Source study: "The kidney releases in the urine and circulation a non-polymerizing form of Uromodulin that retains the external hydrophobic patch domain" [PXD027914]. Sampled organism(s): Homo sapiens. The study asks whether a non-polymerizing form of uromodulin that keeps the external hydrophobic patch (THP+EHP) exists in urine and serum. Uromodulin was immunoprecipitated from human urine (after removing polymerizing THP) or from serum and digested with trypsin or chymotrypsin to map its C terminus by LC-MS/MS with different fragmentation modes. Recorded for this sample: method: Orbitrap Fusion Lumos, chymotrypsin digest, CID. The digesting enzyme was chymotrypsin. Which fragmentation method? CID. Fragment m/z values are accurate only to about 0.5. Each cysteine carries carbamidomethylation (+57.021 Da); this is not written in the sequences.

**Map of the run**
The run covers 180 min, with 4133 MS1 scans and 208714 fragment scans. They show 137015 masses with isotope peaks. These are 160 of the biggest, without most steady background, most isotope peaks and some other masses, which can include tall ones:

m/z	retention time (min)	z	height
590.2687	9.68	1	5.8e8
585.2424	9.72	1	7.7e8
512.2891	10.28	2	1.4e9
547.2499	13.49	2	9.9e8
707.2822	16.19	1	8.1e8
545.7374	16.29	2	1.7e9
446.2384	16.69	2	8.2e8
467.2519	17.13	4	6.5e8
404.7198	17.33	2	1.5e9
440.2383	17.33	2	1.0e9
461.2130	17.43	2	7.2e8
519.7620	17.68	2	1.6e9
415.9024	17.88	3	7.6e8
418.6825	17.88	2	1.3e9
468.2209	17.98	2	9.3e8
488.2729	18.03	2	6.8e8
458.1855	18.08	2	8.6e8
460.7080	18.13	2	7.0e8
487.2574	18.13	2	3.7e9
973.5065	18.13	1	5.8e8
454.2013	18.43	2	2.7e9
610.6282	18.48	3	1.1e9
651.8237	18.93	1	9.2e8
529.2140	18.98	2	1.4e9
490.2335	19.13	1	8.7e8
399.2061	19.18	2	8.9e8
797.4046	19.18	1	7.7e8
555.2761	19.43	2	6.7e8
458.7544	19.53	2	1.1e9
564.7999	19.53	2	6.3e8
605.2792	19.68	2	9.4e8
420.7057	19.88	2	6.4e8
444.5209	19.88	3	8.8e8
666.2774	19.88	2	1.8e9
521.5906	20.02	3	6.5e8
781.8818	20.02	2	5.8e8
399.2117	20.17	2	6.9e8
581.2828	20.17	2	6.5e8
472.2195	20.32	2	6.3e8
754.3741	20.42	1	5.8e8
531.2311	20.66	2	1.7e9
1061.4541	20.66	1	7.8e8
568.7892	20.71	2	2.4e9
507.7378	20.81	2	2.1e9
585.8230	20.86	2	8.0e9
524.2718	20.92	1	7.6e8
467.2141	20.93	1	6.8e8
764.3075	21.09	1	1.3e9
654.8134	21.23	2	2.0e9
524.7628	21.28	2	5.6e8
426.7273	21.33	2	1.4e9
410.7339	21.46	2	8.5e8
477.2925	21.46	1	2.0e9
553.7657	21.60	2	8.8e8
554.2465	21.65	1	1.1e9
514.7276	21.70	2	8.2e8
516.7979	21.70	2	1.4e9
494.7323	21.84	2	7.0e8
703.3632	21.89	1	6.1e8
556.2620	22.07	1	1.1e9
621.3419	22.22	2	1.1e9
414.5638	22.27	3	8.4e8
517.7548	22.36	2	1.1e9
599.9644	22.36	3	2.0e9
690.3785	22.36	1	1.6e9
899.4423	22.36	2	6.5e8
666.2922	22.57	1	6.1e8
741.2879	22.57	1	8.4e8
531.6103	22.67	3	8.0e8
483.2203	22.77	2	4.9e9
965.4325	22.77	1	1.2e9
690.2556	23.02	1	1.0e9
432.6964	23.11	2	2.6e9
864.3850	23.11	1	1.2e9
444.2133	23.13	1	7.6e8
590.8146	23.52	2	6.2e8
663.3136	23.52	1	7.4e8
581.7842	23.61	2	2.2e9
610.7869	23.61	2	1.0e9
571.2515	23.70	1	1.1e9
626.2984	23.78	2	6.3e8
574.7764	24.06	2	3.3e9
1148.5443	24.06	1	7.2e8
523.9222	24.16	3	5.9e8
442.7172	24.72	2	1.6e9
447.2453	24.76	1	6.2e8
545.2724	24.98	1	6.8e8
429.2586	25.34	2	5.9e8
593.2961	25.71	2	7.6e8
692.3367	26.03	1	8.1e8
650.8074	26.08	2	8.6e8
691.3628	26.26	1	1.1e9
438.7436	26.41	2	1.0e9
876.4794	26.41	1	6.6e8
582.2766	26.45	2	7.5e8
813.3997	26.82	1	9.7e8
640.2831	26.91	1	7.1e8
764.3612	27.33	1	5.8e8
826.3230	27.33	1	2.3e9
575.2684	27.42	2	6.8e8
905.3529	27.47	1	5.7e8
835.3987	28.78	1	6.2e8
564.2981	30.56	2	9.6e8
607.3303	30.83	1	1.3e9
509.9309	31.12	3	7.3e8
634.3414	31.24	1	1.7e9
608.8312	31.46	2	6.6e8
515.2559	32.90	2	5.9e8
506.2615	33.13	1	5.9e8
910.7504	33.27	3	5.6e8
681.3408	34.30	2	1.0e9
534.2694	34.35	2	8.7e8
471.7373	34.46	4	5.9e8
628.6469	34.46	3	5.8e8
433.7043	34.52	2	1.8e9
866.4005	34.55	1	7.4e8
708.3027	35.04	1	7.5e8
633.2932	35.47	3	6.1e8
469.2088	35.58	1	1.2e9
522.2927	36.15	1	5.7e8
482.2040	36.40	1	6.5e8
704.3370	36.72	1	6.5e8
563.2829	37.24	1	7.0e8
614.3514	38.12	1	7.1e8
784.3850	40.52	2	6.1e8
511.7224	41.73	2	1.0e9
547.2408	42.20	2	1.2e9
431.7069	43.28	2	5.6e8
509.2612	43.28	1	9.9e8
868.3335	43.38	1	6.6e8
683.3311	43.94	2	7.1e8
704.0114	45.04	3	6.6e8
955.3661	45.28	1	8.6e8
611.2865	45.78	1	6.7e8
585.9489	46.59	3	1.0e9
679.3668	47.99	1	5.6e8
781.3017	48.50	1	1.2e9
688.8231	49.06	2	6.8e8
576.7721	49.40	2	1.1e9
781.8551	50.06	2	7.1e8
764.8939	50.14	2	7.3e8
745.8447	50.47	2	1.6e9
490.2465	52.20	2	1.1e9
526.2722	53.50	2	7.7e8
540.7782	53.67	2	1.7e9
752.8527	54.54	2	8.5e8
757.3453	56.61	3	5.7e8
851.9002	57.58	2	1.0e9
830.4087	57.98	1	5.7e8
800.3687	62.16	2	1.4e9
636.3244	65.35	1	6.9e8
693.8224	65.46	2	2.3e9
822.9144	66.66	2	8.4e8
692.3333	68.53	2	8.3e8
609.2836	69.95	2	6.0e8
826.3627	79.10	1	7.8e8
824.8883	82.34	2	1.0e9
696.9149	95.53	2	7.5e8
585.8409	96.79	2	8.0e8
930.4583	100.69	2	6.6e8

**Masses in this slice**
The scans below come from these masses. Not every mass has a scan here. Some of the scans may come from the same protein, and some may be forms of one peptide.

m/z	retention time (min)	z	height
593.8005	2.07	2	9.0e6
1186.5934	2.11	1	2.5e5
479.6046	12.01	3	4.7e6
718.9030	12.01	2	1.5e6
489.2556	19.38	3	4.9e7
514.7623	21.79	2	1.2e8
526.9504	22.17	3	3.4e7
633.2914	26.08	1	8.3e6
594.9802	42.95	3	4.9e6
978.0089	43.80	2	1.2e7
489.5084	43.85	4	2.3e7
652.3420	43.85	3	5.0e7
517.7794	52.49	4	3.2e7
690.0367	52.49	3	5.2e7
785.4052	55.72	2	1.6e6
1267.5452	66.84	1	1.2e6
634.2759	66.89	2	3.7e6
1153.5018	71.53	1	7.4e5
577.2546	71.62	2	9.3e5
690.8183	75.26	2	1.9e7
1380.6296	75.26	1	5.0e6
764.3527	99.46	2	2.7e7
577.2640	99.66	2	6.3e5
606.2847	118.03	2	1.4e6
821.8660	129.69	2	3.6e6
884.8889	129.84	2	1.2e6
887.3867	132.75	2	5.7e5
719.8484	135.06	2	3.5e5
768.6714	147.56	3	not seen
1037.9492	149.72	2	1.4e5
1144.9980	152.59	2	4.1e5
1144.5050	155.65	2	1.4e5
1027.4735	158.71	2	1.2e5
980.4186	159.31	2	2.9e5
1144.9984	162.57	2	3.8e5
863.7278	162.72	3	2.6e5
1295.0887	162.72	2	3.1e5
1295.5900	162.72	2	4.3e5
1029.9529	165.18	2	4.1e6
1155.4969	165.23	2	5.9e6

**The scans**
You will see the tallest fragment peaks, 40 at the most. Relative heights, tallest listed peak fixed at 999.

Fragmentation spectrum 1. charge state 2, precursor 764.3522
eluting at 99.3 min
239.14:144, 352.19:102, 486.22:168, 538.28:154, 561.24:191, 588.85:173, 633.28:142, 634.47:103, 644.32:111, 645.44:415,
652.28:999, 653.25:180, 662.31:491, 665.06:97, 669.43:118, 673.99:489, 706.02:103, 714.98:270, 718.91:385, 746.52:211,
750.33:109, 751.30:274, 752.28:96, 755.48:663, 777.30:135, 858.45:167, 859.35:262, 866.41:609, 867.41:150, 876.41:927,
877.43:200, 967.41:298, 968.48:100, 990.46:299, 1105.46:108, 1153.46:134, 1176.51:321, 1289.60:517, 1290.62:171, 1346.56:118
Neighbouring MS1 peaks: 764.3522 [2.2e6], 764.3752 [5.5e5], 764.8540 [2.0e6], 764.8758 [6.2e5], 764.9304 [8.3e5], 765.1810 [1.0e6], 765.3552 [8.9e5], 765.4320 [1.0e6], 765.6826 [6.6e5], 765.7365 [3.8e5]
What each peak is: 239.14 (y2), 352.19 (y3), 538.28 (y5), 561.24 (b5), 644.32 (b6-H2O), 652.28 (y6), 653.25 (y6 iso1), 662.31 (b6), 751.30 (y7), 752.28 (y7 iso1), 755.48 (prec-H2O 2+), 777.30 (b7), 858.45 (b8-H2O), 859.35 (b8-NH3), 866.41 (y8), 867.41 (y8 iso1), 876.41 (b8), 877.43 (b8 iso1), 967.41 (y9), 968.48 (y9 iso1), 990.46 (b9), 1105.46 (b10), 1153.46 (y11), 1176.51 (b11), 1289.60 (b12), 1290.62 (b12 iso1), 1346.56 (b13)
Plausible peptides:
  FINDATDVNDALGY (near certain, 99%)
Protein: Collagen alpha-1(VI) chain (COL6A1, P12109)

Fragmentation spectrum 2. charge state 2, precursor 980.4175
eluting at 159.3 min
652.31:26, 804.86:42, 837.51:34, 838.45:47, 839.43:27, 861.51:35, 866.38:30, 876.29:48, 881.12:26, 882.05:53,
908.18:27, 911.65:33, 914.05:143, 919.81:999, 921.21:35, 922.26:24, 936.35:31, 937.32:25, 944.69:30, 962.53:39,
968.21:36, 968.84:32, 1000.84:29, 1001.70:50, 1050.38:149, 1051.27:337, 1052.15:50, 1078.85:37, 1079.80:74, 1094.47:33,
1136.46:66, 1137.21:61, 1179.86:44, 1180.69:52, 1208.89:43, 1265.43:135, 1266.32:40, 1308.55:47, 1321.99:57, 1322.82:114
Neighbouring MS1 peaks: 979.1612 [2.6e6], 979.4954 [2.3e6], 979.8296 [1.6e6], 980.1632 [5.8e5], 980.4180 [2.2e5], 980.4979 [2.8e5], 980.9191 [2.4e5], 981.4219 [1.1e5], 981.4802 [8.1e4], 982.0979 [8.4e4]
Compared with scan 1, the neutral mass is about 432.13 Da heavier. The peaks in common include scan 1's y6 and y8. Shifted by that mass: that scan's b6 to 1094.47 (b10 here), b8 to 1308.55 (b12 here).
What each peak is: 652.31 (y6), 866.38 (y8), 914.05 (y17-H2O 2+), 1094.47 (b10), 1136.46 (y11-NH3), 1308.55 (b12)
Plausible peptides:
  DAMDFINDATDVNDALGY (toss-up, 60%)
Protein: Collagen alpha-1(VI) chain (COL6A1, P12109), if the peptide is right

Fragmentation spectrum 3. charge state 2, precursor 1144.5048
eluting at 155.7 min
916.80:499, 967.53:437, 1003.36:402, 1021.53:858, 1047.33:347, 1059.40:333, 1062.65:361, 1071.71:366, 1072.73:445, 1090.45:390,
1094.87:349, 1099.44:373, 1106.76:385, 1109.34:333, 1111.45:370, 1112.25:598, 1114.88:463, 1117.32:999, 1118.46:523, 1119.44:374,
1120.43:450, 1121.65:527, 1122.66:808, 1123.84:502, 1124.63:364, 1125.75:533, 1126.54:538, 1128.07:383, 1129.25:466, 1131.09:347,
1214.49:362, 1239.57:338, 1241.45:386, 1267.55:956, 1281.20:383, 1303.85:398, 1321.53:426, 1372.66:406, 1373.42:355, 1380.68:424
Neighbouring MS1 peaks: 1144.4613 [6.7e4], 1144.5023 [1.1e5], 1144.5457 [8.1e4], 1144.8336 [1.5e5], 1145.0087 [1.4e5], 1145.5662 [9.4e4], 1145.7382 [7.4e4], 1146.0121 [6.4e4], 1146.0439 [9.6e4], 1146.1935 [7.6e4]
What each peak is: 967.53 (y9), 1021.53 (b10), 1267.55 (y12), 1321.53 (b13), 1380.68 (y13)
Plausible peptides:
  ASAVDAMDFINDATDVNDALGY (toss-up, 60%)
Protein: Collagen alpha-1(VI) chain (COL6A1, P12109), if the peptide is right

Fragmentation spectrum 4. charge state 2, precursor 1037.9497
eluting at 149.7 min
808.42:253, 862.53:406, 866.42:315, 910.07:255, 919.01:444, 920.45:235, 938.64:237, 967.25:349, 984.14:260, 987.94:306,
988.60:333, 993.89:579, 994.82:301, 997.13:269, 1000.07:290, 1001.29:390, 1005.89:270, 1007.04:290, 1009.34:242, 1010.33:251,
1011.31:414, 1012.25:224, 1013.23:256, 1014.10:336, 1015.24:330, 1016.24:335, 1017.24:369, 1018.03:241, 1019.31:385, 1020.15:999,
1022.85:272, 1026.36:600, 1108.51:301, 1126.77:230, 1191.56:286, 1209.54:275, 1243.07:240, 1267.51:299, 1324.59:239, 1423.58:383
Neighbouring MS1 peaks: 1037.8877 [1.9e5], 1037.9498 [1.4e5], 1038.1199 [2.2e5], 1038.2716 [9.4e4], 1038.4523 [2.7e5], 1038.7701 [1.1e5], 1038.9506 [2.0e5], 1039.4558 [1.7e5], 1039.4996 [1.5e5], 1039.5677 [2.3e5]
Relative to scan 1, this peptide measures about 547.19 Da heavier. The peaks in common include that scan's y8 and y9. Shifted by that mass: that scan's b5 to 1108.51 (b10 here), b6 to 1209.54 (b11 here), b7 to 1324.59 (b12 here), b8 to 1423.58 (b13 here).
What each peak is: 808.42 (b7), 866.42 (y8), 967.25 (y9), 1108.51 (b10), 1191.56 (b11-H2O), 1209.54 (b11), 1267.51 (y12), 1324.59 (b12), 1423.58 (b13)
Plausible peptides:
  VDAM[Oxidation]DFINDATDVNDALGY (very likely, 90%)
Protein: Collagen alpha-1(VI) chain (COL6A1, P12109)

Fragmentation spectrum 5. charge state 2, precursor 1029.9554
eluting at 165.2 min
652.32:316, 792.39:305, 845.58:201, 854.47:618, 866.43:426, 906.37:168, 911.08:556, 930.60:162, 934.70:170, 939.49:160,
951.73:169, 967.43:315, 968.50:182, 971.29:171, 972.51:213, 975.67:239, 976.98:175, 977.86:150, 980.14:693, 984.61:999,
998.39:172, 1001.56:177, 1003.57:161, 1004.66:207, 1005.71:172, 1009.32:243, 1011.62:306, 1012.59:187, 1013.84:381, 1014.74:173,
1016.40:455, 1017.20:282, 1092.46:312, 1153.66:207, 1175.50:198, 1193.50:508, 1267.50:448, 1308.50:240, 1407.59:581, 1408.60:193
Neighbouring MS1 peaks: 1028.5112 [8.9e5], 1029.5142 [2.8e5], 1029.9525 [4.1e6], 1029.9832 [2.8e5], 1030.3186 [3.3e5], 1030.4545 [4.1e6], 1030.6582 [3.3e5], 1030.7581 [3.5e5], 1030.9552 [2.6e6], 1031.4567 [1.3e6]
Against scan 4, the neutral mass is about 15.99 Da lighter. Recurring here: that scan's y8, y9 and y12. Moved by the same mass: that scan's b7 to 792.39, b10 to 1092.46, b11 to 1193.50, b12 to 1308.50, b13 to 1407.59.
What each peak is: 652.32 (y6), 792.39 (b7), 866.43 (y8), 906.37 (b8), 967.43 (y9), 968.50 (y9 iso1), 1092.46 (b10), 1175.50 (b11-H2O), 1193.50 (b11), 1267.50 (y12), 1308.50 (b12), 1407.59 (b13), 1408.60 (b13 iso1)
Plausible peptides:
  VDAMDFINDATDVNDALGY (very likely, 90%)
Protein: Collagen alpha-1(VI) chain (COL6A1, P12109)

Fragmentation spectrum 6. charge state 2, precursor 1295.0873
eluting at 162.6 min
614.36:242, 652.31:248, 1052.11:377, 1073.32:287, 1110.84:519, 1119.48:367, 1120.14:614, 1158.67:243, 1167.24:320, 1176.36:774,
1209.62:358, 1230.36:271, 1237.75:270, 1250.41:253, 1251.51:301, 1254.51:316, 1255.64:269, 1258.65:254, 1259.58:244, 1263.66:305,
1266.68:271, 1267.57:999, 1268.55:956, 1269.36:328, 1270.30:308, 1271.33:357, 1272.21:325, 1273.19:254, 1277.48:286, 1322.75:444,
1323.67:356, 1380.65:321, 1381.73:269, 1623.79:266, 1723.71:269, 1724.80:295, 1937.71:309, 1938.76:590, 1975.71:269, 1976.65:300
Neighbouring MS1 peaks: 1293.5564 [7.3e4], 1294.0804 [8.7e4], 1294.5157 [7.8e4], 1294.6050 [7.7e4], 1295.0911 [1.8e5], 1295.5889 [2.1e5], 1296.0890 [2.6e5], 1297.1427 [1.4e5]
Compared with scan 4, this peptide measures about 514.28 Da heavier. Recurring here: scan 4's y12. Moved by the same mass: scan 4's b7 to 1322.75 (b13 here), b11 to 1723.71 (b17 here), b13 to 1937.71 (b19 here), y8 to 1380.65 (y13 here).
What each peak is: 614.36 (b7), 652.31 (y6), 1209.62 (b12), 1250.41 (y12-NH3), 1267.57 (y12), 1268.55 (y12 iso1), 1322.75 (b13), 1323.67 (b13 iso1), 1380.65 (y13), 1381.73 (y13 iso1), 1723.71 (b17), 1724.80 (b17 iso1), 1937.71 (b19), 1975.71 (y18), 1976.65 (y18 iso1)
Plausible peptides:
  TALASAVDAM[Oxidation]DFINDATDVNDALGY (toss-up, 60%)
Protein: Collagen alpha-1(VI) chain (COL6A1, P12109), if the peptide is right

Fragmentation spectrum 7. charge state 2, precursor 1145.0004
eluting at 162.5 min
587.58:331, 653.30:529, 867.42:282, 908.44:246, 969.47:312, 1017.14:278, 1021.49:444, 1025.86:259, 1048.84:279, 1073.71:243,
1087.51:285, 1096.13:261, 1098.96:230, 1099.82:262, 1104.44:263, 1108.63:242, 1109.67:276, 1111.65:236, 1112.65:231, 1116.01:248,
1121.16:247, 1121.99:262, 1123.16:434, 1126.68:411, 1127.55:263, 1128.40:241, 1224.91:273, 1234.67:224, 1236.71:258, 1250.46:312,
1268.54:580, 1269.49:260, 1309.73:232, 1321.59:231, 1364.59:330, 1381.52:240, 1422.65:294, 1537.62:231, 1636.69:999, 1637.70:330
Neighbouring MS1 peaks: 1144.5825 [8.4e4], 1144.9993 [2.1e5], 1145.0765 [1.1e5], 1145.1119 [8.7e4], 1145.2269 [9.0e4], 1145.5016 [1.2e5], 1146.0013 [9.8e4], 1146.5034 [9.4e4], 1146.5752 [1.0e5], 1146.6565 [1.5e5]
What each peak is: 653.30 (y6), 867.42 (y8), 908.44 (b9), 1021.49 (b10), 1250.46 (b12), 1268.54 (y12), 1269.49 (y12 iso1), 1321.59 (b13), 1364.59 (y13-NH3), 1381.52 (y13), 1422.65 (b14), 1537.62 (b15), 1636.69 (b16), 1637.70 (b16 iso1)
Plausible peptides:
  ASAVDAMDFINDATDVN[Deamidated]DALGY (likely, 80%)
Protein: Collagen alpha-1(VI) chain (COL6A1, P12109), if the peptide is right

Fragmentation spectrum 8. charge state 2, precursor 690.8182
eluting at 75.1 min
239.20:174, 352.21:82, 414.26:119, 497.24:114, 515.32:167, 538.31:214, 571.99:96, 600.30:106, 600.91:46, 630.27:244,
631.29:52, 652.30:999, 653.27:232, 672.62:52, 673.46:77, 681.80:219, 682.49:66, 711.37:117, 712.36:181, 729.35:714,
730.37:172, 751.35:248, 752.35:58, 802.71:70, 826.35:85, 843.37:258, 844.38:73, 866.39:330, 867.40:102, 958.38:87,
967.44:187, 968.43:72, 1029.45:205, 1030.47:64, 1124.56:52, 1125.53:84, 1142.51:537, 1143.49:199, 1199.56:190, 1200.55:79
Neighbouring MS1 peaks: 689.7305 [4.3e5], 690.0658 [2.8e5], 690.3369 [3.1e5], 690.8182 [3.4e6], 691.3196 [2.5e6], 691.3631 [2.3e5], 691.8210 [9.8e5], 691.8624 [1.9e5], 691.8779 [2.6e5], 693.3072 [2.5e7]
Relative to scan 1, the neutral mass is about 147.07 Da lighter. Shared peaks include scan 1's y2, y3, y5, y6, y7, y8 and y9. Moved by the same mass: that scan's b5 to 414.26 (b4 here), b6 to 515.32 (b5 here), b7 to 630.27 (b6 here), b8 to 729.35 (b7 here), b9 to 843.37 (b8 here).
What each peak is: 239.20 (y2), 352.21 (y3), 414.26 (b4), 497.24 (b5-H2O), 515.32 (b5), 538.31 (y5), 630.27 (b6), 631.29 (b6 iso1), 652.30 (y6), 653.27 (y6 iso1), 681.80 (prec-H2O 2+), 711.37 (b7-H2O), 712.36 (b7-NH3), 729.35 (b7), 730.37 (b7 iso1), 751.35 (y7), 752.35 (y7 iso1), 826.35 (b8-NH3), 843.37 (b8), 844.38 (b8 iso1), 866.39 (y8), 867.40 (y8 iso1), 958.38 (b9), 967.44 (y9), 968.43 (y9 iso1), 1029.45 (b10), 1030.47 (b10 iso1), 1124.56 (b11-H2O), 1125.53 (b11-NH3), 1142.51 (b11), 1143.49 (b11 iso1), 1199.56 (b12), 1200.55 (b12 iso1)
Plausible peptides:
  INDATDVNDALGY (near certain, 99%)
Protein: Collagen alpha-1(VI) chain (COL6A1, P12109)

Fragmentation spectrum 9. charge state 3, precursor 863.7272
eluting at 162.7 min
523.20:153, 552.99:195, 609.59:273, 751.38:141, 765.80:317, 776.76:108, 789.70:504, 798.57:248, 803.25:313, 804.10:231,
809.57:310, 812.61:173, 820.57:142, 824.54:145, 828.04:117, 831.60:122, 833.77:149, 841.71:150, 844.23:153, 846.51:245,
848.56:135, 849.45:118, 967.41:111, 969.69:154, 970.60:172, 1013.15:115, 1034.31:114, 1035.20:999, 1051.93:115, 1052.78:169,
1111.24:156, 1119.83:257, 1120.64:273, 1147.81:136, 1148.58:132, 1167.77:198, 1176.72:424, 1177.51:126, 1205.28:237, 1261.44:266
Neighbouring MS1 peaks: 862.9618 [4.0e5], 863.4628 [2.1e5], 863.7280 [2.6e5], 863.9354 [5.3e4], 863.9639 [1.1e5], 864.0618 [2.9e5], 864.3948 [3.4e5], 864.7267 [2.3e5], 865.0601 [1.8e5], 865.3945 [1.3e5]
What each peak is: 751.38 (y7), 776.76 (b15 2+), 803.25 (b16-H2O 2+), 967.41 (y9), 969.69 (b19 2+), 1119.83 (b22 2+)
Plausible peptides:
  TALASAVDAM[Oxidation]DFINDATDVNDALGY (toss-up, 60%)
Protein: Collagen alpha-1(VI) chain (COL6A1, P12109), if the peptide is right

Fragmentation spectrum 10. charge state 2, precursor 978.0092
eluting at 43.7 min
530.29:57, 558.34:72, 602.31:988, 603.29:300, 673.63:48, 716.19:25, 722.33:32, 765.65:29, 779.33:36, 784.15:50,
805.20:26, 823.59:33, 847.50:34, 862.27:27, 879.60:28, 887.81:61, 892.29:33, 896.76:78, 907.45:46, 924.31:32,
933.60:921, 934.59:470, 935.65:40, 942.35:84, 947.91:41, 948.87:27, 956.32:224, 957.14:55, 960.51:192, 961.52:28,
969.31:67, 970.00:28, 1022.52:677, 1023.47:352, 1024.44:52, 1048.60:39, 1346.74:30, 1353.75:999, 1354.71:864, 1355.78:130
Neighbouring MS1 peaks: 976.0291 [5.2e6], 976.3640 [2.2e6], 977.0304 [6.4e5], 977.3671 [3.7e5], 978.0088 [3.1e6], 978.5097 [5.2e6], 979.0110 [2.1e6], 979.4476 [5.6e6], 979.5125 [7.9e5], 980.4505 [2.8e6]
What each peak is: 602.31 (b6), 603.29 (b6 iso1), 907.45 (b9), 933.60 (y8), 934.59 (y8 iso1), 1022.52 (b10), 1023.47 (b10 iso1), 1048.60 (y9), 1353.75 (y12), 1354.71 (y12 iso1)
Plausible peptides:
  TAGRTDPAHDVRVAVVQY (very likely, 90%)
Protein: Collagen alpha-1(VI) chain (COL6A1, P12109)

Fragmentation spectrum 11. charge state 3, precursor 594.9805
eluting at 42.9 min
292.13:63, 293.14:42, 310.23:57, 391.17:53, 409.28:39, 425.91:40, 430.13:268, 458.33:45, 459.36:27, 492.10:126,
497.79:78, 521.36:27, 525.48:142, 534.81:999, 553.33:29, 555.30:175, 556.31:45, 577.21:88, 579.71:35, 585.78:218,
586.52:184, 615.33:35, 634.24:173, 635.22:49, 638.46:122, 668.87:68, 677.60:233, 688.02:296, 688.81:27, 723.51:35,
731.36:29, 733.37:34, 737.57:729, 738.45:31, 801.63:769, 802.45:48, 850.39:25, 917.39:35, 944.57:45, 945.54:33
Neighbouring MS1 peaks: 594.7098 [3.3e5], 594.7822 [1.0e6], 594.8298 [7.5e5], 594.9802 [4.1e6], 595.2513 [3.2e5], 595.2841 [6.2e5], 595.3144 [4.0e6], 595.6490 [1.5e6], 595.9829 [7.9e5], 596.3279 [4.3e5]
What each peak is: 292.13 (y2-H2O), 310.23 (y2), 391.17 (y3-H2O), 409.28 (y3), 430.13 (b4), 492.10 (b14 3+), 534.81 (b15 3+), 553.33 (b10 2+), 638.46 (b12 2+), 677.60 (y12 2+), 688.02 (b13 2+), 737.57 (b14 2+), 801.63 (b15 2+), 850.39 (b8)
Plausible peptides:
  GRTDPAHDVRVAVVQY (near certain, 99%)
Protein: Collagen alpha-1(VI) chain (COL6A1, P12109)

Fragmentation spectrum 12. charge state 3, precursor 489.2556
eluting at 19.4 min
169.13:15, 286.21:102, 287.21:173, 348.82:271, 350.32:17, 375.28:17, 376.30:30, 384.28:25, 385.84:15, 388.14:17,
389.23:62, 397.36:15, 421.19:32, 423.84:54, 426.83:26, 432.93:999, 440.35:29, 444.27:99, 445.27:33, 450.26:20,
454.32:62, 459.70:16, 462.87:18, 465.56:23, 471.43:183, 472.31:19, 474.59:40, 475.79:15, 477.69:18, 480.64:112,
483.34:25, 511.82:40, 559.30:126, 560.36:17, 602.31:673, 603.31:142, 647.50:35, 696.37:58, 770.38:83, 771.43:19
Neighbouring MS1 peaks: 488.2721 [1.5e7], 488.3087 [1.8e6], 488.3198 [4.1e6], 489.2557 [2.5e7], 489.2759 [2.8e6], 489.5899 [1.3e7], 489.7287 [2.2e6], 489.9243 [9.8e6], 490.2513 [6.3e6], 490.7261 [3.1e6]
Compared with scan 10, the neutral mass is about 489.26 Da lighter. Recurring here: that scan's b6. Shifted by that mass: that scan's y8 to 444.27 (y4 here), y9 to 559.30 (y5 here).
What each peak is: 348.82 (y6 2+), 384.28 (y7 2+), 423.84 (y8-H2O 2+), 432.93 (y8 2+), 444.27 (y4), 454.32 (b9 2+), 483.34 (prec-H2O 3+), 511.82 (b10 2+), 559.30 (y5), 560.36 (y5 iso1), 602.31 (b6), 603.31 (b6 iso1), 647.50 (y12 2+), 696.37 (y6), 770.38 (b8), 771.43 (b8 iso1)
Plausible peptides:
  TAGRTDPAHDVRVA (near certain, 99%)
Protein: Collagen alpha-1(VI) chain (COL6A1, P12109)

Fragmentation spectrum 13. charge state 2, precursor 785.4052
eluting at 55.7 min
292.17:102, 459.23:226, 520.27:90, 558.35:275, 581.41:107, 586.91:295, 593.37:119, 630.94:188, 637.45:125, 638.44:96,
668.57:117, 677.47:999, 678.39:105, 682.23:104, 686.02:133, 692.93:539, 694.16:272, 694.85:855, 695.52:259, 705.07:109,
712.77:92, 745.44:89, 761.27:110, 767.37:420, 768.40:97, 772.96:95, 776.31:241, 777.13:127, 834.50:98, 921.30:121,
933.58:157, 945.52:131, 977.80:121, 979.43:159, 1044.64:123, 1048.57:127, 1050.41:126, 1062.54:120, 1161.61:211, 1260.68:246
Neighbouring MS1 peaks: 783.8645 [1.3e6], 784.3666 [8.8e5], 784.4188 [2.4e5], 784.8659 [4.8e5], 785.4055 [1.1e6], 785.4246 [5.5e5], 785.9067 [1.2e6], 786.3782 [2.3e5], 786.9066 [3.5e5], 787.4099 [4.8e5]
Compared with scan 11, the neutral mass is about 213.12 Da lighter. The peaks in common include that scan's y12 2+. Shifted by that mass, divided by the ion's charge: that scan's b13 2+ to 581.41 (b11 2+ here), b14 2+ to 630.94 (b12 2+ here), b15 2+ to 694.85 (b13 2+ here).
What each peak is: 292.17 (y2-H2O), 581.41 (b11 2+), 593.37 (y10 2+), 630.94 (b12 2+), 668.57 (y12-H2O 2+), 677.47 (y12 2+), 678.39 (y6), 694.85 (b13 2+), 776.31 (prec-H2O 2+), 834.50 (y7), 933.58 (y8), 1048.57 (y9), 1062.54 (b10), 1161.61 (b11), 1260.68 (b12)
Plausible peptides:
  TDPAHDVRVAVVQY (near certain, 99%)
Protein: Collagen alpha-1(VI) chain (COL6A1, P12109)

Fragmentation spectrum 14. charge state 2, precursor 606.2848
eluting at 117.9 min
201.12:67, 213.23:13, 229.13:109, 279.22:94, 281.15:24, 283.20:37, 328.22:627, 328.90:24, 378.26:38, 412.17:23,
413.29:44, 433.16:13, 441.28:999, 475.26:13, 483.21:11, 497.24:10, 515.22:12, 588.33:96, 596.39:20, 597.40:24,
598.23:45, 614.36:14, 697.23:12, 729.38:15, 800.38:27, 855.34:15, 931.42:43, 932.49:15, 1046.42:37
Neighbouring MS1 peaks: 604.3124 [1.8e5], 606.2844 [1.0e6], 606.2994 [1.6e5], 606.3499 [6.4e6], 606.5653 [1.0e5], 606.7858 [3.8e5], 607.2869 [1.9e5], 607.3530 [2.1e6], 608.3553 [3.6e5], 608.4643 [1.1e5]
What each peak is: 281.15 (y2), 412.17 (y3), 483.21 (y4), 497.24 (b6-H2O), 596.39 (b7-H2O), 598.23 (y5), 614.36 (b7), 729.38 (b8), 800.38 (b9), 931.42 (b10), 932.49 (b10 iso1), 1046.42 (b11)
Plausible peptides:
  TALASAVDAMDF (very likely, 90%)
Protein: Collagen alpha-1(VI) chain (COL6A1, P12109)

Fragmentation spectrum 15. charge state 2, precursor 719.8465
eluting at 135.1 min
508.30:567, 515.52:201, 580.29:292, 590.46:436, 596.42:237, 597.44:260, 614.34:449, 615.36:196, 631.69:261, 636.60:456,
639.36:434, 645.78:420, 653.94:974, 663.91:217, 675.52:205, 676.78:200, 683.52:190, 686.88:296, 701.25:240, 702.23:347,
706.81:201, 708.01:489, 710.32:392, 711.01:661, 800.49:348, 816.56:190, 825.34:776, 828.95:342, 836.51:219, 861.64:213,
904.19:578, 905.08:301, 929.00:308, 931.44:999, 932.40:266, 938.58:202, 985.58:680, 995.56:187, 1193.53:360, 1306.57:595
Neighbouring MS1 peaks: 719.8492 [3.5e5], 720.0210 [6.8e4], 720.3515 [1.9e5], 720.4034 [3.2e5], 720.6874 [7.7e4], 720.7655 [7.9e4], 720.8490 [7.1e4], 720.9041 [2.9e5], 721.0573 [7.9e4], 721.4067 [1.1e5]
Against scan 14, this peptide measures about 227.12 Da heavier. Recurring here: scan 14's b7, b9 and b10. Shifted by that mass: scan 14's y2 to 508.30 (y4 here), y3 to 639.36 (y5 here), y4 to 710.32 (y6 here), y5 to 825.34 (y7 here).
What each peak is: 508.30 (y4), 596.42 (b7-H2O), 614.34 (b7), 615.36 (b7 iso1), 639.36 (y5), 710.32 (y6), 711.01 (prec-H2O 2+), 800.49 (b9), 825.34 (y7), 931.44 (b10), 932.40 (b10 iso1), 995.56 (y9), 1193.53 (b12), 1306.57 (b13)
Plausible peptides:
  TALASAVDAMDFIN (near certain, 99%)
Protein: Collagen alpha-1(VI) chain (COL6A1, P12109)

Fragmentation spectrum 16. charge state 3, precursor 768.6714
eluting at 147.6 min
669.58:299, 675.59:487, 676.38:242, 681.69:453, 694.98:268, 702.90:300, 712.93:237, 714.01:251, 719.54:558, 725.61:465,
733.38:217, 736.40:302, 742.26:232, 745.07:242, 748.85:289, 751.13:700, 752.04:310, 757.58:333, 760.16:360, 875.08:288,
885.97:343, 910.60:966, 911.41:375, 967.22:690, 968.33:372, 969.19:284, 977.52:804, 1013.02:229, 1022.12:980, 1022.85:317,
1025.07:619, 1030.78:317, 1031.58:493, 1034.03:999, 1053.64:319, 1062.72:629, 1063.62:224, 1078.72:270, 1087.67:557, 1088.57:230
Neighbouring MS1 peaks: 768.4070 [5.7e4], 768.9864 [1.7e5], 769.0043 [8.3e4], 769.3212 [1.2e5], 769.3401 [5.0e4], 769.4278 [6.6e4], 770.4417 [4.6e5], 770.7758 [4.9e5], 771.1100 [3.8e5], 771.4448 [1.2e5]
What each peak is: 669.58 (b13 2+), 733.38 (y7-H2O), 751.13 (y7), 752.04 (y7 iso1), 875.08 (b17-H2O 2+), 967.22 (y9), 968.33 (y9 iso1)
Plausible peptides:
  ASAVDAM[Oxidation]DFINDATDVNDALGY (toss-up, 60%)
Protein: Collagen alpha-1(VI) chain (COL6A1, P12109), if the peptide is right

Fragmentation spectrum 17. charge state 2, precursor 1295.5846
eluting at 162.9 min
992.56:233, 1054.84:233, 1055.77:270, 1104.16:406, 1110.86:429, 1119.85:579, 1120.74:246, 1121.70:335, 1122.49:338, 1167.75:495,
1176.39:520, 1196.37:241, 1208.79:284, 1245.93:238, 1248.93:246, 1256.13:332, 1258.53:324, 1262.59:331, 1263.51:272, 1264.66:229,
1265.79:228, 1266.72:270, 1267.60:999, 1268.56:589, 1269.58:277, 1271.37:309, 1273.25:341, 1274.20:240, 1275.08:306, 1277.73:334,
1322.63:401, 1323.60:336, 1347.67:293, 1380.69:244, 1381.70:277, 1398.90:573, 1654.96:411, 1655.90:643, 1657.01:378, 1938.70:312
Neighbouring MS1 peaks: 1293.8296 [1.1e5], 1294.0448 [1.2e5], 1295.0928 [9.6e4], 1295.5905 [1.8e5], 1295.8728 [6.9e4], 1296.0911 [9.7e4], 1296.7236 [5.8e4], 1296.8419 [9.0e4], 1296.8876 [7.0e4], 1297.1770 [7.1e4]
What each peak is: 1268.56 (y12), 1269.58 (y12 iso1), 1322.63 (b13), 1323.60 (b13 iso1), 1381.70 (y13), 1938.70 (b19)
Plausible peptides:
  TALASAVDAM[Oxidation]DFIN[Deamidated]DATDVNDALGY (long shot, 35%)
  TALASAVDAM[Oxidation]DFINDATDVN[Deamidated]DALGY (long shot, 10%)
The peaks do not settle the modification site.
Protein: Collagen alpha-1(VI) chain (COL6A1, P12109), if the peptide is right

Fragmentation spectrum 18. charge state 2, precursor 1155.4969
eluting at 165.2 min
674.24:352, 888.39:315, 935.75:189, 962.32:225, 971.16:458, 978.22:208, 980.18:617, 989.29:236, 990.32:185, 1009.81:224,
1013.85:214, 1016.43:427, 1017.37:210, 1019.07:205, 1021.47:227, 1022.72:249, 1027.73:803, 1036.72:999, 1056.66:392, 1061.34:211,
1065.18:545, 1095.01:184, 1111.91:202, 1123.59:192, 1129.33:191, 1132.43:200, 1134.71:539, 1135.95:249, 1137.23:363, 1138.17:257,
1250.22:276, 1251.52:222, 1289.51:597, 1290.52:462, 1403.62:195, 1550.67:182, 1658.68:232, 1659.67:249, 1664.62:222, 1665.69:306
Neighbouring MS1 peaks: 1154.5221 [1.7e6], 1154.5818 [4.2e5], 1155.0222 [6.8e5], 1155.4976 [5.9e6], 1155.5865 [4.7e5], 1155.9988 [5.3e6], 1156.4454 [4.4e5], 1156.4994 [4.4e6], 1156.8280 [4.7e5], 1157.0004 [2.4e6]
What each peak is: 674.24 (y6), 888.39 (y8), 989.29 (y9), 990.32 (y9 iso1), 1021.47 (b10), 1289.51 (y12), 1290.52 (y12 iso1), 1664.62 (y15)
Plausible peptides:
  ASAVDAMDFINDATDVNDALGY with a sodium ion in place of a proton (+21.982 Da); the site is not settled (toss-up, 40%)
Protein: Collagen alpha-1(VI) chain (COL6A1, P12109), if the peptide is right

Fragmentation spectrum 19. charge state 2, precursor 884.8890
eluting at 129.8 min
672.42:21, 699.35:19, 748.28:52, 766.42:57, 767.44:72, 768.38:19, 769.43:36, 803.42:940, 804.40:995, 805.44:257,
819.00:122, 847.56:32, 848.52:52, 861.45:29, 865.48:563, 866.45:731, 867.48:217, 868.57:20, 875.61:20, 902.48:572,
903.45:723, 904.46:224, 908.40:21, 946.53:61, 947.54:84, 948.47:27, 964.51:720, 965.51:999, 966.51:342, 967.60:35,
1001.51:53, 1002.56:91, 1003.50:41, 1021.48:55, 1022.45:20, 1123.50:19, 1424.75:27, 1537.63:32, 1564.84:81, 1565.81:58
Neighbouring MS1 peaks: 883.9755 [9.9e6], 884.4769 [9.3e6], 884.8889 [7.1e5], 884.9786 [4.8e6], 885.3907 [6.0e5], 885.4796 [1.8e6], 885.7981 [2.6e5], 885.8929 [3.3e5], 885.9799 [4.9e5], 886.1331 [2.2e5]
What each peak is: 748.28 (y7), 861.45 (y8), 908.40 (b9), 1021.48 (b10), 1022.45 (b10 iso1), 1123.50 (y10), 1537.63 (b15)
Plausible peptides:
  ASAVDAMDFINDATDVN (very likely, 90%)
Protein: Collagen alpha-1(VI) chain (COL6A1, P12109)

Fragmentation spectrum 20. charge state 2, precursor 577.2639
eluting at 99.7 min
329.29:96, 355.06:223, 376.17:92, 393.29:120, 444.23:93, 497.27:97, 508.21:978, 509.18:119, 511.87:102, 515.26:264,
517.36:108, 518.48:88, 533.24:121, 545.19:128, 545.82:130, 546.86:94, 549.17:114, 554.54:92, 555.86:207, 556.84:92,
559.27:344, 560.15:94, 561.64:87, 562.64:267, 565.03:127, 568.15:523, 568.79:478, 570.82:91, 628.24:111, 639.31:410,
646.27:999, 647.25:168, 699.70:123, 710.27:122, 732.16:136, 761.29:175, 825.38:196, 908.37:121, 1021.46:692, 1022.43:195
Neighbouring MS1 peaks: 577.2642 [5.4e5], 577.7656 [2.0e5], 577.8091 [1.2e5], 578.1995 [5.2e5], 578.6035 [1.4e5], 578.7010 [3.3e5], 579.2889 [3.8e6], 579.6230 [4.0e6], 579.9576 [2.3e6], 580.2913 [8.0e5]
Relative to scan 15, this peptide measures about 285.17 Da lighter. Recurring here: scan 15's y4, y5, y6 and y7. Shifted by that mass: scan 15's b7 to 329.29 (b4 here), b9 to 515.26 (b6 here), b10 to 646.27 (b7 here), b12 to 908.37 (b9 here), b13 to 1021.46 (b10 here).
What each peak is: 329.29 (b4), 376.17 (y3-NH3), 393.29 (y3), 444.23 (b5), 497.27 (b6-H2O), 508.21 (y4), 509.18 (y4 iso1), 515.26 (b6), 568.15 (prec-H2O 2+), 628.24 (b7-H2O), 639.31 (y5), 646.27 (b7), 647.25 (b7 iso1), 710.27 (y6), 761.29 (b8), 825.38 (y7), 908.37 (b9), 1021.46 (b10), 1022.43 (b10 iso1)
Plausible peptides:
  ASAVDAMDFIN (near certain, 99%)
Protein: Collagen alpha-1(VI) chain (COL6A1, P12109)

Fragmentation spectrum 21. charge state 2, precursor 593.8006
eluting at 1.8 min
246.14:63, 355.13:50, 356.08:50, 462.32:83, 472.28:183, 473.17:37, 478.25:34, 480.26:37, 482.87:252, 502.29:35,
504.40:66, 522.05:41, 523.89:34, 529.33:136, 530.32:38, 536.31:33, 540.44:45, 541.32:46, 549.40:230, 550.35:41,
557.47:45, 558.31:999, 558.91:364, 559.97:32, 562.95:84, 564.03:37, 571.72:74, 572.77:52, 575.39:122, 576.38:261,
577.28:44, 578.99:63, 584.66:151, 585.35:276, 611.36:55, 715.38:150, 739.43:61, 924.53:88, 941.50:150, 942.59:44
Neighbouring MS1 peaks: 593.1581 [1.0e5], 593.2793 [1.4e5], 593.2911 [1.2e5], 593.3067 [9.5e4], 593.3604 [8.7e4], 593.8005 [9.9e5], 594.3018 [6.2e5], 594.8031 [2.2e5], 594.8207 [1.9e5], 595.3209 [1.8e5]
What each peak is: 462.32 (y8-H2O 2+ or b9-H2O 2+), 472.28 (y4), 473.17 (y4 iso1), 549.40 (b10 2+), 584.66 (prec-H2O 2+), 611.36 (y5-NH3), 715.38 (b7), 739.43 (y6-NH3), 924.53 (y8-NH3 or b9-NH3), 941.50 (y8 or b9)
Plausible peptides:
  SGTGQQRPERA (near certain, 99%)
Protein: Collagen alpha-1(VI) chain (COL6A1, P12109)

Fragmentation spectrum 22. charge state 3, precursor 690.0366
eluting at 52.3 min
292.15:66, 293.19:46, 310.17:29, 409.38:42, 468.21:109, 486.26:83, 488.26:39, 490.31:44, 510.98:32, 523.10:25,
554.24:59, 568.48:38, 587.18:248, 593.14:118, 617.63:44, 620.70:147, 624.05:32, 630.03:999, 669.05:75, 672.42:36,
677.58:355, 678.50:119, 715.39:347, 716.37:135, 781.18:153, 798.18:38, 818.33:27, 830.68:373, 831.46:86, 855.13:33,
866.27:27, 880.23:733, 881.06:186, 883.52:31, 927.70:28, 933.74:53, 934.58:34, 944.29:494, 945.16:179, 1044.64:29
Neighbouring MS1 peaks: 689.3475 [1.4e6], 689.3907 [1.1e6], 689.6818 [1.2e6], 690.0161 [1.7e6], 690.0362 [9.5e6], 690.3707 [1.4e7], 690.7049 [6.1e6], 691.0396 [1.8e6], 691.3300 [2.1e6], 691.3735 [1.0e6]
Compared with scan 11, the neutral mass is about 285.17 Da heavier. Shared peaks include that scan's y2, y3 and y12 2+. Shifted by that mass, divided by the ion's charge: that scan's b4 to 715.39 (b7 here), b12 2+ to 781.18 (b15 2+ here), b13 2+ to 830.68 (b16 2+ here), b14 2+ to 880.23 (b17 2+ here), b14 3+ to 587.18 (b17 3+ here).
What each peak is: 310.17 (y2), 409.38 (y3), 510.98 (b10 2+), 568.48 (b11 2+), 587.18 (b17 3+), 593.14 (y10 2+), 630.03 (b18 3+), 677.58 (y12 2+), 715.39 (b7), 716.37 (b7 iso1), 781.18 (b15 2+), 830.68 (b16 2+), 880.23 (b17 2+), 883.52 (b9), 927.70 (y17 2+), 933.74 (y8), 934.58 (y8 iso1), 944.29 (b18 2+)
Plausible peptides:
  LTAGRTDPAHDVRVAVVQY (near certain, 99%)
Protein: Collagen alpha-1(VI) chain (COL6A1, P12109)

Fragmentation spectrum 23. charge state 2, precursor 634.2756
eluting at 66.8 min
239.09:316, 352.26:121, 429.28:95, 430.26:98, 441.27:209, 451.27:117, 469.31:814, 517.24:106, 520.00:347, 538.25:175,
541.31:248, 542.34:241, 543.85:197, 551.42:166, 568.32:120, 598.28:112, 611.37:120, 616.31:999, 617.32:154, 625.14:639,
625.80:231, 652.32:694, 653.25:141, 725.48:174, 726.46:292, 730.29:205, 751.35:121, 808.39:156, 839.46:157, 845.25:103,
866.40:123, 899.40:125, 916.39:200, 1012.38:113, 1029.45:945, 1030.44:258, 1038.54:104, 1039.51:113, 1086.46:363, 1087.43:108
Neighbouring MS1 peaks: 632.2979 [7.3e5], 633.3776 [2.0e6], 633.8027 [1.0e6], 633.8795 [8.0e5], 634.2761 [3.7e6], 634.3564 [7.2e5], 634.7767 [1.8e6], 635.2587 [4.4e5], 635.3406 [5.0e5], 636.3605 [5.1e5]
Relative to scan 8, the neutral mass is about 113.09 Da lighter. The peaks in common include that scan's y2, y3, y5, y6, y7 and y8. Shifted by that mass: that scan's b6 to 517.24 (b5 here), b7 to 616.31 (b6 here), b8 to 730.29 (b7 here), b9 to 845.25 (b8 here), b10 to 916.39 (b9 here).
What each peak is: 239.09 (y2), 352.26 (y3), 517.24 (b5), 538.25 (y5), 598.28 (b6-H2O), 616.31 (b6), 617.32 (b6 iso1), 625.14 (prec-H2O 2+), 652.32 (y6), 653.25 (y6 iso1), 730.29 (b7), 751.35 (y7), 845.25 (b8), 866.40 (y8), 899.40 (b9-NH3), 916.39 (b9), 1012.38 (b10-NH3), 1029.45 (b10), 1030.44 (b10 iso1), 1038.54 (y10), 1086.46 (b11), 1087.43 (b11 iso1)
Plausible peptides:
  NDATDVNDALGY (near certain, 99%)
Protein: Collagen alpha-1(VI) chain (COL6A1, P12109)

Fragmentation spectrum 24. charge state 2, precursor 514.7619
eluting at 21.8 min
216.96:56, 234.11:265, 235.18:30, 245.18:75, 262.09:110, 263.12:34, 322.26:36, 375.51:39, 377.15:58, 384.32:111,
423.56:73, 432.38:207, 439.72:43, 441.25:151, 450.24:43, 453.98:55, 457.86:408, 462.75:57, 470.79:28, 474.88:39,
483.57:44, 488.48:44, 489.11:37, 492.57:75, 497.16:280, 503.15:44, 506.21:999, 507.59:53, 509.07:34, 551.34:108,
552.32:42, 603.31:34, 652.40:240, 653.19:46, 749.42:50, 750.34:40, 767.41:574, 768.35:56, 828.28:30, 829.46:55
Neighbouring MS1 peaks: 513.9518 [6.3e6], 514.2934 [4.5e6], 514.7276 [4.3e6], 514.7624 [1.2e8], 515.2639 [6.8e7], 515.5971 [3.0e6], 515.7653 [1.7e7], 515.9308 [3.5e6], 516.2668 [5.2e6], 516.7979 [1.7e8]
What each peak is: 234.11 (a2), 245.18 (b2-NH3), 262.09 (b2), 322.26 (y2), 377.15 (b3), 384.32 (y6 2+), 432.38 (y3-H2O or b7 2+), 450.24 (y3), 457.86 (y7 2+), 551.34 (y4), 552.32 (y4 iso1), 652.40 (y5), 749.42 (y6-H2O), 767.41 (y6), 768.35 (y6 iso1)
Plausible peptides:
  NFDTTKRF (near certain, 99%)
Protein: Collagen alpha-1(VI) chain (COL6A1, P12109)

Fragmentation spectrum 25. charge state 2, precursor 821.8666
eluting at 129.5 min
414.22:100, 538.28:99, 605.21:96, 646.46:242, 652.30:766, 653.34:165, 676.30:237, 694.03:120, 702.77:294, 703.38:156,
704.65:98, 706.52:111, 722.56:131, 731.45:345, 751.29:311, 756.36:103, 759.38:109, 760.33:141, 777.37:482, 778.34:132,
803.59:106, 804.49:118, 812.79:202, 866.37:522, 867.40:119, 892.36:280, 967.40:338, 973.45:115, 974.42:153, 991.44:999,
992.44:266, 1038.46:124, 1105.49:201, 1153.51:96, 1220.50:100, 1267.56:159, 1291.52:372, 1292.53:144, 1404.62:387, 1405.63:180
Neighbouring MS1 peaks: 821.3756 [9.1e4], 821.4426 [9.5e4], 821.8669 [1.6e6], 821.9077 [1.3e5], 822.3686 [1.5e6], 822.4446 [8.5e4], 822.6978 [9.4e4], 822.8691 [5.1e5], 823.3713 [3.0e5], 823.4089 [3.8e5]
Compared with scan 1, this peptide measures about 115.03 Da heavier. Shared peaks include scan 1's y5, y6, y7, y8, y9 and y11. Shifted by that mass: scan 1's b5 to 676.30 (b6 here), b6 to 777.37 (b7 here), b7 to 892.36 (b8 here), b8 to 991.44 (b9 here), b9 to 1105.49 (b10 here).
What each peak is: 538.28 (y5), 605.21 (b5), 652.30 (y6), 653.34 (y6 iso1), 676.30 (b6), 751.29 (y7), 759.38 (b7-H2O), 760.33 (b7-NH3), 777.37 (b7), 778.34 (b7 iso1), 812.79 (prec-H2O 2+), 866.37 (y8), 867.40 (y8 iso1), 892.36 (b8), 967.40 (y9), 973.45 (b9-H2O), 974.42 (b9-NH3), 991.44 (b9), 992.44 (b9 iso1), 1038.46 (y10), 1105.49 (b10), 1153.51 (y11), 1220.50 (b11), 1267.56 (y12), 1291.52 (b12), 1292.53 (b12 iso1), 1404.62 (b13), 1405.63 (b13 iso1)
Plausible peptides:
  DFINDATDVNDALGY (near certain, 99%)
Protein: Collagen alpha-1(VI) chain (COL6A1, P12109)

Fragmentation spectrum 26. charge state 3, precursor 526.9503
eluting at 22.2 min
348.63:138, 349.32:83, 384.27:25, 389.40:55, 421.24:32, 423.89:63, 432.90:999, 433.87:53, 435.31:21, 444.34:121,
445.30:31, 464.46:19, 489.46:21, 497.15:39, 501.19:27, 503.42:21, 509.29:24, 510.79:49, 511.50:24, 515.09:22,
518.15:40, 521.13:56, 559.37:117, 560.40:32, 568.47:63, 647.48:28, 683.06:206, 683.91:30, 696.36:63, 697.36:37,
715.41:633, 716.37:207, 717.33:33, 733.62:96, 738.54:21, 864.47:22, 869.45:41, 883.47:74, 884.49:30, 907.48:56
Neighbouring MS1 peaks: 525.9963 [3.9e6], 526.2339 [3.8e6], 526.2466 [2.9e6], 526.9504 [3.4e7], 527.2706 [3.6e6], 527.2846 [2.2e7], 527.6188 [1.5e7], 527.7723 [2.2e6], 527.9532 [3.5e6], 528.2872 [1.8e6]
Compared with scan 12, this peptide measures about 113.08 Da heavier. Shared peaks include scan 12's y4, y5, y6, y6 2+, y7 2+, y8 2+ and y12 2+. Moved by the same mass, divided by the ion's charge: that scan's b6 to 715.41 (b7 here), b8 to 883.47 (b9 here), b9 2+ to 510.79 (b10 2+ here), b10 2+ to 568.47 (b11 2+ here).
What each peak is: 348.63 (y6 2+), 384.27 (y7 2+), 432.90 (y8 2+), 444.34 (y4), 445.30 (y4 iso1), 510.79 (b10 2+), 559.37 (y5), 560.40 (y5 iso1), 568.47 (b11 2+), 647.48 (y12 2+), 683.06 (y13 2+), 696.36 (y6), 715.41 (b7), 716.37 (b7 iso1), 733.62 (y14 2+), 864.47 (y8), 883.47 (b9), 884.49 (b9 iso1)
Plausible peptides:
  LTAGRTDPAHDVRVA (near certain, 99%)
Protein: Collagen alpha-1(VI) chain (COL6A1, P12109)

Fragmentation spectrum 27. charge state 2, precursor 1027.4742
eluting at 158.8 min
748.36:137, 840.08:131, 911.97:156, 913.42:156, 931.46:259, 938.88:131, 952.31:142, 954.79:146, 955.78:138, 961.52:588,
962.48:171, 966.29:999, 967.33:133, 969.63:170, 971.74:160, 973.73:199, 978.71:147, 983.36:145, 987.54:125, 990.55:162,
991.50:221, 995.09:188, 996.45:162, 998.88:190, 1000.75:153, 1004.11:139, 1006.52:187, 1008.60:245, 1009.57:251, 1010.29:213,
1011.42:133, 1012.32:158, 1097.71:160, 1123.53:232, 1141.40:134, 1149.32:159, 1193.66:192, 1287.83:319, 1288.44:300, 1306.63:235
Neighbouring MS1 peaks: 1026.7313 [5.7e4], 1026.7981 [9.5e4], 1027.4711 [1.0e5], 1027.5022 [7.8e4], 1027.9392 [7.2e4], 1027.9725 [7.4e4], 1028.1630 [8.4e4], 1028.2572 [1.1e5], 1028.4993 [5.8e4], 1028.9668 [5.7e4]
Relative to scan 19, the neutral mass is about 285.17 Da heavier. Recurring here: that scan's y7 and y10. Shifted by that mass: that scan's b9 to 1193.66 (b12 here), b10 to 1306.63 (b13 here).
What each peak is: 748.36 (y7), 913.42 (b10-H2O), 931.46 (b10), 991.50 (y9-NH3), 1008.60 (y9), 1123.53 (y10), 1193.66 (b12), 1306.63 (b13)
Plausible peptides:
  TALASAVDAMDFINDATDVN (toss-up, 60%)
Protein: Collagen alpha-1(VI) chain (COL6A1, P12109), if the peptide is right

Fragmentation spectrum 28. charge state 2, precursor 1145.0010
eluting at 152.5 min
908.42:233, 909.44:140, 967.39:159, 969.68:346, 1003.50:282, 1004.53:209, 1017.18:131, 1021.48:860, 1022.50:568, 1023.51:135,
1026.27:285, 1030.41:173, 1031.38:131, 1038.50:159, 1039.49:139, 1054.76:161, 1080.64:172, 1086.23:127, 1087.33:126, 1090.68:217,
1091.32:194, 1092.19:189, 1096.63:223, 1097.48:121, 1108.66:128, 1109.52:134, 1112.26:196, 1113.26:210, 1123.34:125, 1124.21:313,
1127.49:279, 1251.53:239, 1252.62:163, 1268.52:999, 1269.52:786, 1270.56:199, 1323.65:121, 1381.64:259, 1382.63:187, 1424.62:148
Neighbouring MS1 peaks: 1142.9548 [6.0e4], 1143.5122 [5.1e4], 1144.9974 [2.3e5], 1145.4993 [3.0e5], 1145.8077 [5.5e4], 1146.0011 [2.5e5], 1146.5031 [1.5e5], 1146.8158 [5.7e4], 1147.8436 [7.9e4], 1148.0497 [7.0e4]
What each peak is: 908.42 (b9), 909.44 (b9 iso1), 967.39 (y9), 1003.50 (b10-H2O), 1004.53 (b10-H2O iso1), 1021.48 (b10), 1022.50 (b10 iso1), 1038.50 (y10), 1251.53 (b12), 1252.62 (b12 iso1), 1268.52 (y12), 1269.52 (y12 iso1), 1381.64 (y13), 1382.63 (y13 iso1)
Plausible peptides:
  ASAVDAMDFIN[Deamidated]DATDVNDALGY (toss-up, 50%)
  ASAVDAMDFINDATDVN[Deamidated]DALGY (long shot, 5%)
The peaks do not settle the modification site.
Protein: Collagen alpha-1(VI) chain (COL6A1, P12109), if the peptide is right

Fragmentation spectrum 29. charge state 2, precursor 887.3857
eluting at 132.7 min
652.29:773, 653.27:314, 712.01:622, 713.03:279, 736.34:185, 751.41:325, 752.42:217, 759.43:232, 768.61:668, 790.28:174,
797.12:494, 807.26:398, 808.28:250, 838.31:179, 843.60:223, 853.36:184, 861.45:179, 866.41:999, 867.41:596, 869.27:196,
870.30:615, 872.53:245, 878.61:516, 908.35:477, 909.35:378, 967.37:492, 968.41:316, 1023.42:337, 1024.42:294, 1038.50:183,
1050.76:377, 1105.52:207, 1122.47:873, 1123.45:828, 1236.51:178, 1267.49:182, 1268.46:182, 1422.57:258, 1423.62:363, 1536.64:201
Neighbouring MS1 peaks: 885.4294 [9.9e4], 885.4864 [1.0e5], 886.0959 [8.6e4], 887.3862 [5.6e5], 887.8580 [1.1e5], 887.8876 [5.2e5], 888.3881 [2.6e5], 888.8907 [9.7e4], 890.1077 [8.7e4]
Against scan 25, the neutral mass is about 131.04 Da heavier. Shared peaks include that scan's y6, y7, y8, y9, y10 and y12. Moved by the same mass: scan 25's b5 to 736.34 (b6 here), b6 to 807.26 (b7 here), b7 to 908.35 (b8 here), b8 to 1023.42 (b9 here), b9 to 1122.47 (b10 here).
What each peak is: 652.29 (y6), 653.27 (y6 iso1), 736.34 (b6), 751.41 (y7), 790.28 (b7-NH3), 807.26 (b7), 808.28 (b7 iso1), 866.41 (y8), 867.41 (y8 iso1), 878.61 (prec-H2O 2+), 908.35 (b8), 967.37 (y9), 968.41 (y9 iso1), 1023.42 (b9), 1038.50 (y10), 1105.52 (b10-NH3), 1122.47 (b10), 1236.51 (b11), 1267.49 (y12), 1268.46 (y12 iso1), 1422.57 (b13)
Plausible peptides:
  MDFINDATDVNDALGY (near certain, 99%)
Protein: Collagen alpha-1(VI) chain (COL6A1, P12109)

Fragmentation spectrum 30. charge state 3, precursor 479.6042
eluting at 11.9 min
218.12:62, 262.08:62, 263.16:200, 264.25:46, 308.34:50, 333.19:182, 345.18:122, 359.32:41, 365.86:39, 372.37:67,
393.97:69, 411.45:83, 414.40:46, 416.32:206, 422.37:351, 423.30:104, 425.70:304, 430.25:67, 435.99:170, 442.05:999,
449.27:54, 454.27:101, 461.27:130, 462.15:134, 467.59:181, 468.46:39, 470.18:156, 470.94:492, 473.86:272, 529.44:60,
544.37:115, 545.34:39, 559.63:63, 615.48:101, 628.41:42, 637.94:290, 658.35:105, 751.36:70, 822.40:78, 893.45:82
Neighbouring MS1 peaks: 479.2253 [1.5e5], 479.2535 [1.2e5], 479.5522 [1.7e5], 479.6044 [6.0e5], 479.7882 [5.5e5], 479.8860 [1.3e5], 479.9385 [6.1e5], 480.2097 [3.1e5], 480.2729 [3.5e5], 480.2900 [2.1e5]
What each peak is: 308.34 (y5 2+), 372.37 (y7 2+), 416.32 (y3), 425.70 (y12 3+), 435.99 (b12 3+), 449.27 (b3), 473.86 (prec-H2O 3+), 544.37 (y4), 545.34 (y4 iso1), 559.63 (y11 2+), 615.48 (y5), 628.41 (y12-H2O 2+), 751.36 (b7), 822.40 (b8), 893.45 (b9)
Plausible peptides:
  YREASSGAAKKRL (near certain, 99%)
Protein: Collagen alpha-1(VI) chain (COL6A1, P12109)

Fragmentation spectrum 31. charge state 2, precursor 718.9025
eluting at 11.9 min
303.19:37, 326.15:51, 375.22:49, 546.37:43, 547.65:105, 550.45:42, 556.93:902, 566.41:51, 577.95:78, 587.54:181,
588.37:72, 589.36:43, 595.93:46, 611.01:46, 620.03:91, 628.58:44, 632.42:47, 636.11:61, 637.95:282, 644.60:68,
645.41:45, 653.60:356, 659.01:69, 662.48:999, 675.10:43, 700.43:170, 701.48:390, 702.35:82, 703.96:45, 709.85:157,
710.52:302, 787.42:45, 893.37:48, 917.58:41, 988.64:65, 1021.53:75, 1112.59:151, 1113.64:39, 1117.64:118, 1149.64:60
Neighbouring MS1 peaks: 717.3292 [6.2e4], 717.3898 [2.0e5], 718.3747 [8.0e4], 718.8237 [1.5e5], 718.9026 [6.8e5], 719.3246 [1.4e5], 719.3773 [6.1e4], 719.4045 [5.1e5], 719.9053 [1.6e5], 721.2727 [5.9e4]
What each peak is: 303.19 (b2-NH3), 653.60 (b12 2+), 709.85 (prec-H2O 2+), 893.37 (b9), 917.58 (y9), 988.64 (y10), 1021.53 (b10), 1117.64 (y11), 1149.64 (b11)
Plausible peptides:
  YREASSGAAKKRL (near certain, 99%)
Protein: Collagen alpha-1(VI) chain (COL6A1, P12109)

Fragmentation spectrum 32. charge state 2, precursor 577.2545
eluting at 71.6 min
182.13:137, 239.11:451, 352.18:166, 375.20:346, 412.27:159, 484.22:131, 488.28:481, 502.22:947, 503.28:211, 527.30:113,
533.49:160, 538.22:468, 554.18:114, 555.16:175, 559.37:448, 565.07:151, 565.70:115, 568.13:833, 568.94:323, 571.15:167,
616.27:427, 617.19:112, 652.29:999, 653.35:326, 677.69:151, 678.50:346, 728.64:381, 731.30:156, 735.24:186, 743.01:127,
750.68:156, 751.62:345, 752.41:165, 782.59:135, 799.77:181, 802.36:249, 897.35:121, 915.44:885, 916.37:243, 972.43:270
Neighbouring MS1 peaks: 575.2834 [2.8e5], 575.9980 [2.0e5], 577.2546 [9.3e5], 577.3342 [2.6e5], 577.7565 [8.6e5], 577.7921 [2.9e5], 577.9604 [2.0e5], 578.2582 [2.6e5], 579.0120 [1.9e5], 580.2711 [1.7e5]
Compared with scan 23, the neutral mass is about 114.04 Da lighter. Recurring here: scan 23's y2, y3, y5 and y6. Shifted by that mass: scan 23's b6 to 502.22 (b5 here), b7 to 616.27 (b6 here), b8 to 731.30 (b7 here), b9 to 802.36 (b8 here), b10 to 915.44 (b9 here).
What each peak is: 182.13 (y1), 239.11 (y2), 352.18 (y3), 375.20 (a4), 484.22 (b5-H2O), 502.22 (b5), 503.28 (b5 iso1), 538.22 (y5), 568.13 (prec-H2O 2+), 616.27 (b6), 617.19 (b6 iso1), 652.29 (y6), 653.35 (y6 iso1), 731.30 (b7), 802.36 (b8), 897.35 (b9-H2O), 915.44 (b9), 916.37 (b9 iso1), 972.43 (b10)
Plausible peptides:
  DATDVNDALGY (near certain, 99%)
Protein: Collagen alpha-1(VI) chain (COL6A1, P12109)

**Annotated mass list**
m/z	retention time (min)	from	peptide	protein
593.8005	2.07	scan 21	SGTGQQRPERA	COL6A1
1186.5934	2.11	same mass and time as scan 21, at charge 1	SGTGQQRPERA	COL6A1
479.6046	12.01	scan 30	YREASSGAAKKRL	COL6A1
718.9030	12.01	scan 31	YREASSGAAKKRL	COL6A1
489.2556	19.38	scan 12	TAGRTDPAHDVRVA	COL6A1
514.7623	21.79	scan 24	NFDTTKRF	COL6A1
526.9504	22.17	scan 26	LTAGRTDPAHDVRVA	COL6A1
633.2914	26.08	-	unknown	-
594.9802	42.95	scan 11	GRTDPAHDVRVAVVQY	COL6A1
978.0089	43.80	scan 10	TAGRTDPAHDVRVAVVQY	COL6A1
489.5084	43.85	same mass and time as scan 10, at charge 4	TAGRTDPAHDVRVAVVQY	COL6A1
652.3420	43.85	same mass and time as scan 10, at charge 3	TAGRTDPAHDVRVAVVQY	COL6A1
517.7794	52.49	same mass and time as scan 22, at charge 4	LTAGRTDPAHDVRVAVVQY	COL6A1
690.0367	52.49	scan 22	LTAGRTDPAHDVRVAVVQY	COL6A1
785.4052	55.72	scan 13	TDPAHDVRVAVVQY	COL6A1
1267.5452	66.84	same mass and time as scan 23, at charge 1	NDATDVNDALGY	COL6A1
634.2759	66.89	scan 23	NDATDVNDALGY	COL6A1
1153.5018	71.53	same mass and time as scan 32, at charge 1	DATDVNDALGY	COL6A1
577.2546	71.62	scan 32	DATDVNDALGY	COL6A1
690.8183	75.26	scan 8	INDATDVNDALGY	COL6A1
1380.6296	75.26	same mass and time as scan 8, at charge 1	INDATDVNDALGY	COL6A1
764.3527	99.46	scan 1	FINDATDVNDALGY	COL6A1
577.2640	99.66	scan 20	ASAVDAMDFIN	COL6A1
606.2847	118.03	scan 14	TALASAVDAMDF	COL6A1
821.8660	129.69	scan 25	DFINDATDVNDALGY	COL6A1
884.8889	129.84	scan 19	ASAVDAMDFINDATDVN	COL6A1
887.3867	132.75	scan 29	MDFINDATDVNDALGY	COL6A1
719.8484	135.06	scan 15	TALASAVDAMDFIN	COL6A1
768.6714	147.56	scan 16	ASAVDAM[Oxidation]DFINDATDVNDALGY (uncertain)	COL6A1, if the peptide is right
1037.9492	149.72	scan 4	VDAM[Oxidation]DFINDATDVNDALGY	COL6A1
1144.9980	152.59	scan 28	ASAVDAMDFIN[Deamidated]DATDVNDALGY (only a guess)	COL6A1, if the peptide is right
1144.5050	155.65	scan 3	ASAVDAMDFINDATDVNDALGY (uncertain)	COL6A1, if the peptide is right
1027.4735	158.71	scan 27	TALASAVDAMDFINDATDVN (uncertain)	COL6A1, if the peptide is right
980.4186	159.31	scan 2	DAMDFINDATDVNDALGY (uncertain)	COL6A1, if the peptide is right
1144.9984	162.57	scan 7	ASAVDAMDFINDATDVN[Deamidated]DALGY (uncertain)	COL6A1, if the peptide is right
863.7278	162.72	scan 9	TALASAVDAM[Oxidation]DFINDATDVNDALGY (uncertain)	COL6A1, if the peptide is right
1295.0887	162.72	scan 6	TALASAVDAM[Oxidation]DFINDATDVNDALGY (uncertain)	COL6A1, if the peptide is right
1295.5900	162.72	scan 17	TALASAVDAM[Oxidation]DFIN[Deamidated]DATDVNDALGY (only a guess)	COL6A1, if the peptide is right
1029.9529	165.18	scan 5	VDAMDFINDATDVNDALGY	COL6A1
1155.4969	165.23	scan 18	ASAVDAMDFINDATDVNDALGY with a sodium ion in place of a proton (+21.982 Da); the site is not settled (only a guess)	COL6A1, if the peptide is right

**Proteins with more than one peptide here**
- Scans 1, 4, 5, 8, 10, 11, 12, 13, 14, 15, 19, 20, 21, 22, 23, 24, 25, 26, 29, 30, 31 and 32: 20 peptides of Collagen alpha-1(VI) chain (COL6A1, P12109). These scans cover residues 844-851, 860-889, 898-922 and 927-939 of its 1028 residues. Scans 2, 3, 6, 7, 9, 16, 17, 18, 27 and 28 may belong here too.